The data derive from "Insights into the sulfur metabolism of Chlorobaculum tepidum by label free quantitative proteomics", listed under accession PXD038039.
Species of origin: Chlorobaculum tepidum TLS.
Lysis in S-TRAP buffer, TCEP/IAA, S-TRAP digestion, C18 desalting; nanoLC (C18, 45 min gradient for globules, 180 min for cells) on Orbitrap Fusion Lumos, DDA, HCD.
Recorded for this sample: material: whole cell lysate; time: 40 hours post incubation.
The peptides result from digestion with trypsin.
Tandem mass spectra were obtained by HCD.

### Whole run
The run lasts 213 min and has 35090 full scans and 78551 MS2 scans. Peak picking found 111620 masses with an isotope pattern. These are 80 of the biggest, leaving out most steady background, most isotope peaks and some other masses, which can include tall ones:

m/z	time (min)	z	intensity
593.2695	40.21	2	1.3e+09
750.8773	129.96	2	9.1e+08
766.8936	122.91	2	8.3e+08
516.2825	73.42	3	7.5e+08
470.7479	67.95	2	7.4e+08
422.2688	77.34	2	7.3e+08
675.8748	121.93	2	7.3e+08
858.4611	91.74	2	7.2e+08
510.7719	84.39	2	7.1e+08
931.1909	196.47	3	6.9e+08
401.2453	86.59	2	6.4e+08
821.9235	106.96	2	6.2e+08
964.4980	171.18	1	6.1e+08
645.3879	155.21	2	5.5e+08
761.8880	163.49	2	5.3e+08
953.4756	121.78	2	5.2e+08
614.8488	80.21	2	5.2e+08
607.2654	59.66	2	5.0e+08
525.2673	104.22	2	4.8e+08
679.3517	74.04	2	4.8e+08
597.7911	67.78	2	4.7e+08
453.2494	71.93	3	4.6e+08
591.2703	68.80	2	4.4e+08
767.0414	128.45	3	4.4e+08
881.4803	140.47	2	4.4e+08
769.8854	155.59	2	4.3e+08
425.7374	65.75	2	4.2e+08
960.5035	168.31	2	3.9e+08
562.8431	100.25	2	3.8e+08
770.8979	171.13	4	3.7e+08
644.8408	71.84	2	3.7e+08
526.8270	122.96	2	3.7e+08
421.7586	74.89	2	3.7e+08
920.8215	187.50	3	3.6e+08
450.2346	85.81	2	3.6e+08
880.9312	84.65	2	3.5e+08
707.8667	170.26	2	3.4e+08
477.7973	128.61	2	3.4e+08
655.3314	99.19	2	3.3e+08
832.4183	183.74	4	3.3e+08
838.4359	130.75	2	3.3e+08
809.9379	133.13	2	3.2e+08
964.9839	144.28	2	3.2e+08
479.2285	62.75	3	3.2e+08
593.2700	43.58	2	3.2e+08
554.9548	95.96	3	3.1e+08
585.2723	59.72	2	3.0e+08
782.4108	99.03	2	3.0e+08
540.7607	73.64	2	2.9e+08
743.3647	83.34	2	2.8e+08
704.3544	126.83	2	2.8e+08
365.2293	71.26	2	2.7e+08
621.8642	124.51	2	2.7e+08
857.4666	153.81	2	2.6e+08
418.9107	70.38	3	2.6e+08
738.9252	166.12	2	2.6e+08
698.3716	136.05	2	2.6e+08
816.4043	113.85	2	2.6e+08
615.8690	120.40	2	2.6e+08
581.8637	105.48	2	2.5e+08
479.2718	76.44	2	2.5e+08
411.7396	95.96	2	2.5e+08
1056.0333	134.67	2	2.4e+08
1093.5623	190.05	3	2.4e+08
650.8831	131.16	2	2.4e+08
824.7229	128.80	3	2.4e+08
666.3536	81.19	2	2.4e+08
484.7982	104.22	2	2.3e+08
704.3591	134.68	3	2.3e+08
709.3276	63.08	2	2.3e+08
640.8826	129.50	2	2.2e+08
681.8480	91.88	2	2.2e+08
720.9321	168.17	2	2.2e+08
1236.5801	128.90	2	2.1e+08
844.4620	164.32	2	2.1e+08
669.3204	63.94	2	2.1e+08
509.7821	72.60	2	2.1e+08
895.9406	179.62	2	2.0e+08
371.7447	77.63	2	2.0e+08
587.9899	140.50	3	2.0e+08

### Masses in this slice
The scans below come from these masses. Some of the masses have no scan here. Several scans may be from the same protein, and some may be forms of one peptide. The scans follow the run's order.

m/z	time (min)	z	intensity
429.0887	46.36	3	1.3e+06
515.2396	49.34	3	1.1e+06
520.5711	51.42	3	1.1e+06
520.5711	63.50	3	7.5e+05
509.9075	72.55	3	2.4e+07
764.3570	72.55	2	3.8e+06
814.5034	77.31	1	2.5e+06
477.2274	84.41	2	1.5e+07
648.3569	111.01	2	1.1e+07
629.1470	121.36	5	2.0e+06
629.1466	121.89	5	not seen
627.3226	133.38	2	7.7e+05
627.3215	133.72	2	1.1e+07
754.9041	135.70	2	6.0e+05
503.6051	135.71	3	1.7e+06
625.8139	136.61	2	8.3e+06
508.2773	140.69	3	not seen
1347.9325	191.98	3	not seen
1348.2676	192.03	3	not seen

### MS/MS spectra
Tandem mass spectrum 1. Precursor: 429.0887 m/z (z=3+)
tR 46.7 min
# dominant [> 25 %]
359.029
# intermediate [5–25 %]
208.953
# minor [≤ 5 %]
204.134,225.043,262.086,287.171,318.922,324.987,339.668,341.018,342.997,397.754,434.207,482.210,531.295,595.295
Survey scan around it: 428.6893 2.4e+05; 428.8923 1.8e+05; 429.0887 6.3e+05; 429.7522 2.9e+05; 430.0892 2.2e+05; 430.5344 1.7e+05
Leading candidate: no reliable match

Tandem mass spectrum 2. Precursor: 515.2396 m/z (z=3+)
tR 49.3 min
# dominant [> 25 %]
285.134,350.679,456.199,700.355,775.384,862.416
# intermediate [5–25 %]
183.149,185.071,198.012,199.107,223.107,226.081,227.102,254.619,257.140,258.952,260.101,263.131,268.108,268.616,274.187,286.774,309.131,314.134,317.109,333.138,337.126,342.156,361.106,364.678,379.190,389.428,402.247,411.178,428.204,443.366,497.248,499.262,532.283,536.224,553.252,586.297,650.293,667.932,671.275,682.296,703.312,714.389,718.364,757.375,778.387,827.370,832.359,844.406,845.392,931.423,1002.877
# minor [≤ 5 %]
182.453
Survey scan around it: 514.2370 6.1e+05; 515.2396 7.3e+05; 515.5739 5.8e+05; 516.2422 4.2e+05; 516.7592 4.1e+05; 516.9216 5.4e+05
Leading candidate: FHGNPESGW[Oxidation]NQVR
Est. probability: 65%
Peak assignments:
int PE-CO: 199.107
int PE: 227.102
a2: 257.140
int GW[Oxidation]: 260.101
b5-NH3^2+: 268.616
y2: 274.187
b2: 285.134
int HGN: 309.131
int PES: 314.134
b6-NH3^2+: 333.138
b3: 342.156
y3: 402.247
a4: 428.204
b4: 456.199
y4-NH3: 499.262
b5-NH3: 536.224
b5: 553.252
b6: 682.296
y5: 718.364
y6: 775.384
y7-H2O: 844.406
y7-NH3: 845.392
y7: 862.416

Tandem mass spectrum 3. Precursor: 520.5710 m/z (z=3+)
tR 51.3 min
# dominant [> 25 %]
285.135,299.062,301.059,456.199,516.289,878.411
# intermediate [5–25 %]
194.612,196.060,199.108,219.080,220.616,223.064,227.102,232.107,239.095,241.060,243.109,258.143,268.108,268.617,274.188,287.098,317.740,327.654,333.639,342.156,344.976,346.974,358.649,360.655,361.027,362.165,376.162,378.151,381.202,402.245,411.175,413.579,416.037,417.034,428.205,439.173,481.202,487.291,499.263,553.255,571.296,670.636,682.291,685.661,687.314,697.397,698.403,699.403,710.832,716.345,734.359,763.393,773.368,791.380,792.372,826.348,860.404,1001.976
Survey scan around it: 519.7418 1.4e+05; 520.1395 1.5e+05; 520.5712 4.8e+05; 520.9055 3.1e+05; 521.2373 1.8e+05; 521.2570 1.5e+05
Leading candidate: FHGNPESGW[Dioxidation]NQVR
Est. probability: 90%
Peak assignments:
int PE-CO: 199.108
int PE: 227.102
int NQ: 243.109
b5-NH3^2+: 268.617
y2: 274.188
b2: 285.135
b3: 342.156
b7-H2O^2+: 376.162
y3: 402.245
a4: 428.205
b4-NH3: 439.173
b4: 456.199
y4-NH3: 499.263
y4: 516.289
b5: 553.255
b6: 682.291
y5: 734.359
y6: 791.380
b8: 826.348
y7-H2O: 860.404
y7: 878.411

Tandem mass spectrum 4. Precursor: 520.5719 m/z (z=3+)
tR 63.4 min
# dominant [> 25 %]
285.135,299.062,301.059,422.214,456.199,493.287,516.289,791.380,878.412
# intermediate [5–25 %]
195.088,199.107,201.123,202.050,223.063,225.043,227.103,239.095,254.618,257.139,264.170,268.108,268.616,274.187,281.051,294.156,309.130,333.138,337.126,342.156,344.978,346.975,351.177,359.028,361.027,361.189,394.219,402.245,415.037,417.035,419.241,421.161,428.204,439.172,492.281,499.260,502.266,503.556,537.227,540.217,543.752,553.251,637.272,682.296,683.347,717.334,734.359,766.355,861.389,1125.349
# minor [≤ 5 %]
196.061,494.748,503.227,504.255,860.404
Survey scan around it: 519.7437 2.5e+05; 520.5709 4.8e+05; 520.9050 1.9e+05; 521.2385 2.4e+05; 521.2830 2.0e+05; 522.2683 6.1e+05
Same precursor as scan 3, but 12 min later. The peaks in common include scan 3's b5, b6, y2, y3, y4, y5, y6 and y7.
Leading candidate: FHGNPESGW[Dioxidation]NQVR
Est. probability: 90%
Peak assignments:
int HG: 195.088
int PE-CO: 199.107
int PE: 227.103
a2: 257.139
b5-NH3^2+: 268.616
y2: 274.187
b2: 285.135
int HGN: 309.130
b6-NH3^2+: 333.138
b3: 342.156
y3: 402.245
a4: 428.204
b4-NH3: 439.172
b4: 456.199
y4-NH3: 499.260
y4: 516.289
y9-H2O^2+: 543.752
b5: 553.251
b6: 682.296
y5-NH3: 717.334
y5: 734.359
y6: 791.380
y7-H2O: 860.404
y7-NH3: 861.389
y7: 878.412

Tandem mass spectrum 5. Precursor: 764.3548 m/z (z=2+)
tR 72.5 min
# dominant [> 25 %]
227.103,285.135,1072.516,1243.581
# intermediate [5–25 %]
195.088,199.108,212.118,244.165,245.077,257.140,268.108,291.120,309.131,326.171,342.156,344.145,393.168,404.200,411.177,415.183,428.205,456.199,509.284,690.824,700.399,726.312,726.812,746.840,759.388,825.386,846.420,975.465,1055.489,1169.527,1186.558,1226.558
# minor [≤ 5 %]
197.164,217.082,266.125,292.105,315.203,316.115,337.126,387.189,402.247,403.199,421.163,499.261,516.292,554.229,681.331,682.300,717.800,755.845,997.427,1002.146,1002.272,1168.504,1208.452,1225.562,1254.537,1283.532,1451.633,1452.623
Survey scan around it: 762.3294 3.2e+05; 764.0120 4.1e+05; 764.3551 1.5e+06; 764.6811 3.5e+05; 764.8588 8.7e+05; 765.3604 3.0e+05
Compared with scan 3, this peptide measures about 32.00 Da lighter. The peaks in common include scan 3's b2, b3, b4, b6, y3 and y4. Shifted by that mass: that scan's y6 to 759.388, y7 to 846.420.
Leading candidate: FHGNPESGWNQVR
Est. probability: 99%
Peak assignments:
int HG: 195.088
int PE-CO: 199.108
int ES: 217.082
int PE: 227.103
a2: 257.140
b2: 285.135
int HGN: 309.131
b3: 342.156
y3: 402.247
a4: 428.205
b4: 456.199
y4-NH3: 499.261
y4: 516.292
b6: 682.300
y12^2+: 690.824
p-NH3^2+: 755.845
y6: 759.388
y7: 846.420
y8: 975.465
y9-NH3: 1055.489
y9: 1072.516
y10-NH3: 1169.527
y10: 1186.558
y11-H2O: 1225.562
y11-NH3: 1226.558
y11: 1243.581
b11: 1254.537

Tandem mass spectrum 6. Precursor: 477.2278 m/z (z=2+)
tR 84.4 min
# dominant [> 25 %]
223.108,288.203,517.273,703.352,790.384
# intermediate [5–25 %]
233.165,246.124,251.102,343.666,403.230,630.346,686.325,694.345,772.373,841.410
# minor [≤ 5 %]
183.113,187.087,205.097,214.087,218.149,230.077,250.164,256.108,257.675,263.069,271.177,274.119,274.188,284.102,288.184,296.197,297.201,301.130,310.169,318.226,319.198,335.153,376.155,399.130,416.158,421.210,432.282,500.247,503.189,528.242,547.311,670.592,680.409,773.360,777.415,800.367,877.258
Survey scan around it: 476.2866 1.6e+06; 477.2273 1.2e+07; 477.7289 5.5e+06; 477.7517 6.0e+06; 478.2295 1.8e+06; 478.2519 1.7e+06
Leading candidate: YSWNDIR
Est. probability: 99%
Peak assignments:
a2: 223.108
int ND: 230.077
int SW-CO: 246.124
b2: 251.102
int SW-H2O: 256.108
y2-NH3: 271.177
int SW: 274.119
y2: 288.203
int WN: 301.130
y5-NH3^2+: 343.666
y3: 403.230
int WND: 416.158
y4-NH3: 500.247
int SWND: 503.189
y4: 517.273
y5-NH3: 686.325
y5: 703.352
y6-H2O: 772.373
y6-NH3: 773.360
y6: 790.384
Looks chimeric with: LFM[Oxidation]DITAK (2+), giving y2 218.149, y3 319.198, y4 432.282, y5 547.311, y6 694.345, y7 841.410

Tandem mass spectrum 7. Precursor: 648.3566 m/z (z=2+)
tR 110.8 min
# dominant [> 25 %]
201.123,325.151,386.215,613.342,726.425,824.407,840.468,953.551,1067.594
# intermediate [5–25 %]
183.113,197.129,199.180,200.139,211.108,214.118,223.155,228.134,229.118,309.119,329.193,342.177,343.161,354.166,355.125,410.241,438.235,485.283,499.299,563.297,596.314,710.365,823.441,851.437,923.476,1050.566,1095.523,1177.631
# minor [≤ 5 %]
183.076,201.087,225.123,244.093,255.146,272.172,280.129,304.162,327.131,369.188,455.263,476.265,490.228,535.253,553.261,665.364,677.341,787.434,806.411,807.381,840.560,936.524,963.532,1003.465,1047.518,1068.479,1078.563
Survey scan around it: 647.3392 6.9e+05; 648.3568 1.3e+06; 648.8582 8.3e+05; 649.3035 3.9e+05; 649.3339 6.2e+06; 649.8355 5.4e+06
Leading candidate: EVNLNINIGGPR
Est. probability: 99%
Peak assignments:
int NL-CO: 200.139
a2: 201.123
b2-H2O: 211.108
int VN: 214.118
int NL: 228.134
b2: 229.118
y2-NH3: 255.146
y2: 272.172
b3-H2O: 325.151
y3: 329.193
int NLN: 342.177
b3: 343.161
y4-NH3: 369.188
y4: 386.215
b4-H2O: 438.235
int NLNI: 455.263
y5: 499.299
b5-NH3: 553.261
y6-NH3: 596.314
y6: 613.342
b6-H2O: 665.364
y7: 726.425
y8-NH3: 823.441
y8: 840.468
y9-NH3: 936.524
y9: 953.551
y10-NH3: 1050.566
y10: 1067.594

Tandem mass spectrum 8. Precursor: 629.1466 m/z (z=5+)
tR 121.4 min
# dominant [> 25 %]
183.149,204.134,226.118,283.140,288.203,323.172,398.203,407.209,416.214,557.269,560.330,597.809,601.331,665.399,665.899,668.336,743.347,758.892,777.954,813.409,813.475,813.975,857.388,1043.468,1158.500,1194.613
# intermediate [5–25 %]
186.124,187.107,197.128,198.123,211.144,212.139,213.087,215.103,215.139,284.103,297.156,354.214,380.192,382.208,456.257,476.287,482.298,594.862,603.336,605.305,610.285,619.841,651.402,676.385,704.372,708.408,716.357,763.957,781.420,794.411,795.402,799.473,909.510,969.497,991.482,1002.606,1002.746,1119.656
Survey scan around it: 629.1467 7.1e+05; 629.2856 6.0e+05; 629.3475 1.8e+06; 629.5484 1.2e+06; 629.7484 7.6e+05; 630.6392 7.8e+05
Leading candidate: LEGRPDLKPLPLPQAPPQPQGVPDGKPDGK
Est. probability: 99%
Peak assignments:
int PL-CO: 183.149
y2-H2O: 186.124
y2-NH3: 187.107
int VP: 197.128
int PQ-CO: 198.123
y2: 204.134
int PL: 211.144
int PD: 213.087
a2: 215.139
int PQ: 226.118
int PQG: 283.140
int PQA: 297.156
int PPQ: 323.172
b7-H2O^2+: 382.208
y4-H2O: 398.203
y8^2+: 407.209
y4: 416.214
b4: 456.257
b13^3+: 476.287
b10^2+: 560.330
y12^2+: 597.809
y6: 601.331
int PPQPQG: 605.305
int PDGKPD: 610.285
b12^2+: 665.399
b12^2+ iso1: 665.899
b6: 668.336
y7: 716.357
y15^2+: 758.892
b14^2+: 777.954
b7: 781.420
y16^2+: 794.411
y8-H2O: 795.402
y8: 813.409
b15^2+: 813.475
b15^2+ iso1: 813.975
b8: 909.510
y10: 969.497
b10: 1119.656
y12: 1194.613

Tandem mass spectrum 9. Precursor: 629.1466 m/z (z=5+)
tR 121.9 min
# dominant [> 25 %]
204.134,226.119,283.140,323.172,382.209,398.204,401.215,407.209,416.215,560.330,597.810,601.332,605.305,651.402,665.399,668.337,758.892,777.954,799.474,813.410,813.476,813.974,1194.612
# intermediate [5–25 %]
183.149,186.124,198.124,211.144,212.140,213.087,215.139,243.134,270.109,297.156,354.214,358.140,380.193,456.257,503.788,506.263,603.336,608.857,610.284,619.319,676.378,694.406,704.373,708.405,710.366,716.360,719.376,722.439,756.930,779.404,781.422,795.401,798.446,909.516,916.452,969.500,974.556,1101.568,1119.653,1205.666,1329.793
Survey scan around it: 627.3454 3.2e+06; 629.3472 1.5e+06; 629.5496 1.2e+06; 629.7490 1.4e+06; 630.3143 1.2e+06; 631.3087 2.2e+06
The same precursor as scan 8. Recurring here: scan 8's y6, y7, y8, y8^2+, y10, y12, y12^2+ and y15^2+.
Leading candidate: LEGRPDLKPLPLPQAPPQPQGVPDGKPDGK
Est. probability: 99%
Peak assignments:
int PL-CO: 183.149
y2-H2O: 186.124
int PQ-CO: 198.124
y2: 204.134
int PL: 211.144
int PD: 213.087
a2: 215.139
int PQ: 226.119
b2: 243.134
int PDG: 270.109
int PQG: 283.140
int PQA: 297.156
int PPQ: 323.172
b7-H2O^2+: 382.209
y4-H2O: 398.204
y8^2+: 407.209
y4: 416.215
b4: 456.257
b9^2+: 503.788
y15^3+: 506.263
b10^2+: 560.330
y12^2+: 597.810
y6: 601.332
int PPQPQG: 605.305
b11^2+: 608.857
int PDGKPD: 610.284
int PQAPPQ: 619.319
b12^2+: 665.399
b6: 668.337
y14^2+: 710.366
y7: 716.360
y15^2+: 758.892
b14^2+: 777.954
b7: 781.422
y8-H2O: 795.401
y8: 813.410
b15^2+: 813.476
b15^2+ iso1: 813.974
b8: 909.516
y10: 969.500
b18^2+: 974.556
b10: 1119.653
y12: 1194.612
b12: 1329.793

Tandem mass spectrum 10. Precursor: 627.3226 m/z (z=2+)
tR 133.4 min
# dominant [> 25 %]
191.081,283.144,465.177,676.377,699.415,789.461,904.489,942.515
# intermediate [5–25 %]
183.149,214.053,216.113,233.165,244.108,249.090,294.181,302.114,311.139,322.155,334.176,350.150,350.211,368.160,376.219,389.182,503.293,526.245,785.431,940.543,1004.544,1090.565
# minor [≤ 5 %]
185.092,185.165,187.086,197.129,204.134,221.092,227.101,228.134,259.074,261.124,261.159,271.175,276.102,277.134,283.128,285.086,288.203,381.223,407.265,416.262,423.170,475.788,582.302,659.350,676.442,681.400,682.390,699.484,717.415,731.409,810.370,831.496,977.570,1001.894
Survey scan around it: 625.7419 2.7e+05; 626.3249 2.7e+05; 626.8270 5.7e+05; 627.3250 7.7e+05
Leading candidate: YWDLPYQIR
Est. probability: 90%
Peak assignments:
y2-NH3: 271.175
y2: 288.203
a2: 322.155
b2: 350.150
int PYQ: 389.182
y3: 416.262
b3: 465.177
y5-NH3: 659.350
y5: 676.377
y6: 789.461
y7: 904.489
y8: 1090.565
Looks chimeric with: FYGWPVSQLR (2+), giving b2 311.139, b3 368.160, y4 503.293, y6 699.415, y8 942.515

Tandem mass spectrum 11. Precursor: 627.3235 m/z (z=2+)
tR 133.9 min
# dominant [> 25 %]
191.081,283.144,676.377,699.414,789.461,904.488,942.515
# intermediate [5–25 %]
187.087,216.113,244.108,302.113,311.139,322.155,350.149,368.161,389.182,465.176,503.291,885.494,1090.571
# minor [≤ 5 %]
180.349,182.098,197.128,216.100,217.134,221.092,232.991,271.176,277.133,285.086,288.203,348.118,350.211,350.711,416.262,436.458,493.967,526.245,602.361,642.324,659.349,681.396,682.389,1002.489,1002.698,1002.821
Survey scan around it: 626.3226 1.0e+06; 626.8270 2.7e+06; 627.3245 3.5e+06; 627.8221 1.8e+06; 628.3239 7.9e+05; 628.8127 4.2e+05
Same precursor as scan 10. Shared peaks include that scan's b2, b3, y2, y3, y5, y6, y7 and y8.
Leading candidate: YWDLPYQIR
Est. probability: 90%
Peak assignments:
y2-NH3: 271.176
y2: 288.203
a2: 322.155
b2: 350.149
int PYQ: 389.182
y3: 416.262
b3: 465.176
y5-NH3: 659.349
y5: 676.377
y6: 789.461
y7: 904.488
y8: 1090.571
Looks chimeric with: FYGWPVSQLR (2+), giving b2 311.139, b3 368.161, y4 503.291, y5 602.361, y6 699.414, y7 885.494, y8 942.515

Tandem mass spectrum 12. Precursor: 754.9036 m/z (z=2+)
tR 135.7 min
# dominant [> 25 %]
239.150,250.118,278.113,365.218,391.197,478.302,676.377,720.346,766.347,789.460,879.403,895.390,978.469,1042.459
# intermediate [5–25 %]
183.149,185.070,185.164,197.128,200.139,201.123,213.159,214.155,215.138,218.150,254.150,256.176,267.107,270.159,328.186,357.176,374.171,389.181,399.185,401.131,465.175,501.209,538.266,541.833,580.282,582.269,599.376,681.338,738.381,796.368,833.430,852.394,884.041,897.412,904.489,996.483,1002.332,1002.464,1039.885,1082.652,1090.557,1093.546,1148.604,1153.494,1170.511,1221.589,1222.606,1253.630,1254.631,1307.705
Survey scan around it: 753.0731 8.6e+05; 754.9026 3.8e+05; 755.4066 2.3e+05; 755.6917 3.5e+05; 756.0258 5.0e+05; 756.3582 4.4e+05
Relative to scan 11, the neutral mass is about 255.16 Da heavier. The peaks in common include that scan's y5, y6, y7 and y8. Shifted by that mass: that scan's b3 to 720.346 (b5 here).
Leading candidate: VRYWDLPYQIR
Est. probability: 99%
Peak assignments:
b2-NH3: 239.150
b2: 256.176
int PYQ: 389.181
int YWD: 465.175
b8-H2O^2+: 538.266
y5: 676.377
b5: 720.346
y6: 789.460
b6: 833.430
y7: 904.489
y8: 1090.557
b8: 1093.546
y9: 1253.630
y9 iso1: 1254.631
Looks chimeric with: ALEHMVDTVVQFEGENYQR (3+), giving y4 580.282, b5 582.269, b6 681.338, y6 766.347, b7 796.368, y7 895.390, b8 897.412, b9 996.483, y8 1042.459, y9 1170.511

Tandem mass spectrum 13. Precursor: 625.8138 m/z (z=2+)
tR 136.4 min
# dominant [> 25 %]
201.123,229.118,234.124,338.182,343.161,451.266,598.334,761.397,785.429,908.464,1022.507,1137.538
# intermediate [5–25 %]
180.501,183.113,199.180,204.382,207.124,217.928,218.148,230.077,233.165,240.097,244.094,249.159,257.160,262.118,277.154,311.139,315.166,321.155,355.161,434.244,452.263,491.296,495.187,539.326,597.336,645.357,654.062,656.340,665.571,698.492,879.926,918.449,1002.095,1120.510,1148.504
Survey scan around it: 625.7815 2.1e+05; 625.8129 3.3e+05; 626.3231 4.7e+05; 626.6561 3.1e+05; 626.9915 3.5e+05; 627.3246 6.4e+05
Leading candidate: LDNFYFIYR
Est. probability: 99%
Peak assignments:
a2: 201.123
b2: 229.118
int DN: 230.077
int NF-CO: 234.124
int IY-CO: 249.159
int NF: 262.118
int IY: 277.154
int FY: 311.139
a3: 315.166
y2-NH3: 321.155
y2: 338.182
b3: 343.161
y3-NH3: 434.244
y3: 451.266
y4: 598.334
y5: 761.397
y6: 908.464
y7: 1022.507
y8-NH3: 1120.510
y8: 1137.538

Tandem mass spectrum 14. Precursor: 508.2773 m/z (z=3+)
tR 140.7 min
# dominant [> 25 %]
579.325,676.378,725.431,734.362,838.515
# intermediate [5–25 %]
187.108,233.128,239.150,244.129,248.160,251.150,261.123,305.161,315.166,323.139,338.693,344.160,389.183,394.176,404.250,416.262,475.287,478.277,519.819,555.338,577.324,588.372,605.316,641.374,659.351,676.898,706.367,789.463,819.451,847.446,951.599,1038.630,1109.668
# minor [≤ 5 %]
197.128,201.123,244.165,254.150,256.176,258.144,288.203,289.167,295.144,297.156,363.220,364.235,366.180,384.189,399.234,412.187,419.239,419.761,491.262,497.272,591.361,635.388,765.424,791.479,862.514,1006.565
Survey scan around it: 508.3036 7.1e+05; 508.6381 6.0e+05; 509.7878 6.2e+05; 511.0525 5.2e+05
Leading candidate: VRYWELPYQLR
Est. probability: 99%
Peak assignments:
int PY-CO: 233.128
b2-NH3: 239.150
b2: 256.176
int PY: 261.123
y2: 288.203
y5^2+: 338.693
int PYQ: 389.183
y3-NH3: 399.234
y3: 416.262
b3: 419.239
a4: 577.324
y4: 579.325
b4: 605.316
y5-NH3: 659.351
y5: 676.378
a5: 706.367
b5: 734.362
y6: 789.463
a6: 819.451
b6: 847.446
Looks chimeric with: AVSGVASIIHLAGVTK (3+), giving y2 248.160, b3 258.144, b4 315.166, y4 404.250, y5 475.287, y6 588.372, y7 725.431, y8 838.515, y9 951.599, y10 1038.630, y11 1109.668

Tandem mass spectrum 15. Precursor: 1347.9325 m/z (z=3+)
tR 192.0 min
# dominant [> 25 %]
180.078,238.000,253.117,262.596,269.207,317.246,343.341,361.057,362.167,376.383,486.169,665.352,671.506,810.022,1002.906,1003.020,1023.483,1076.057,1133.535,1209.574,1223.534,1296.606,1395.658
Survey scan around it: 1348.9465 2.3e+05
Leading candidate: YGDGPLYAGDYGPDFIYLDDYGFAVSWGWDYDVIR selected as M+1
Est. probability: 60%
Peak assignments:
y5: 665.352
y8: 1023.483
y9: 1209.574
y10: 1296.606
y11: 1395.658

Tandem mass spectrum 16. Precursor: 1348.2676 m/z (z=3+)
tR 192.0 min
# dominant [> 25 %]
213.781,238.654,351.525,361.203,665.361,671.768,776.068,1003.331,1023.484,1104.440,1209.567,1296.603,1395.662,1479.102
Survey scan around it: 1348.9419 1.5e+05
Leading candidate: YGDGPLYAGDYGPDFIYLDDYGFAVSWGWDYDVIR selected as M+2
Est. probability: 60%
Peak assignments:
y5: 665.361
y8: 1023.484
y9: 1209.567
y10: 1296.603
y11: 1395.662

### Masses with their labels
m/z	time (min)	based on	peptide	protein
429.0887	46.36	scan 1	no label	-
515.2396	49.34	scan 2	FHGNPESGW[Oxidation]NQVR (uncertain)	Uncharacterized protein (Q8KCV5), if the peptide is right
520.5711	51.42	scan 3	FHGNPESGW[Dioxidation]NQVR	Uncharacterized protein (Q8KCV5)
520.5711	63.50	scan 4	FHGNPESGW[Dioxidation]NQVR	Uncharacterized protein (Q8KCV5)
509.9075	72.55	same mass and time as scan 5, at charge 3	FHGNPESGWNQVR	Uncharacterized protein (Q8KCV5)
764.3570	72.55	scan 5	FHGNPESGWNQVR	Uncharacterized protein (Q8KCV5)
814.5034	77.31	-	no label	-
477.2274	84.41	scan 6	YSWNDIR	Uncharacterized protein (Q8KCV5)
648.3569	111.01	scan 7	EVNLNINIGGPR	Uncharacterized protein (Q8KCV5)
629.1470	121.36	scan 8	LEGRPDLKPLPLPQAPPQPQGVPDGKPDGK	Uncharacterized protein (Q8KCV5)
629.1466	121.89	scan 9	LEGRPDLKPLPLPQAPPQPQGVPDGKPDGK	Uncharacterized protein (Q8KCV5)
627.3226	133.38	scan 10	YWDLPYQIR	Uncharacterized protein (Q8KCV5)
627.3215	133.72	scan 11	YWDLPYQIR	Uncharacterized protein (Q8KCV5)
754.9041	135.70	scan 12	VRYWDLPYQIR	Uncharacterized protein (Q8KCV5)
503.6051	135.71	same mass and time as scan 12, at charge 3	VRYWDLPYQIR	Uncharacterized protein (Q8KCV5)
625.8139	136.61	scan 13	LDNFYFIYR	Uncharacterized protein (Q8KCV5)
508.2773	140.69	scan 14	VRYWELPYQLR	Uncharacterized protein (Q8KCV5)
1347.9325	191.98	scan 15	YGDGPLYAGDYGPDFIYLDDYGFAVSWGWDYDVIR selected as M+1 (uncertain)	Uncharacterized protein (Q8KCV5), if the peptide is right
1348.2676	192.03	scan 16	YGDGPLYAGDYGPDFIYLDDYGFAVSWGWDYDVIR selected as M+2 (uncertain)	Uncharacterized protein (Q8KCV5), if the peptide is right

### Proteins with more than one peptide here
- Scans 3, 4, 5, 6, 7, 8, 9, 10, 11, 12, 13 and 14: 8 peptides of Uncharacterized protein (CT1305, Q8KCV5). These scans cover residues 71-82, 137-147, 149-155, 216-224, 241-251, 319-348 and 449-461 of its 461 residues. Scans 2, 15 and 16 may belong here too.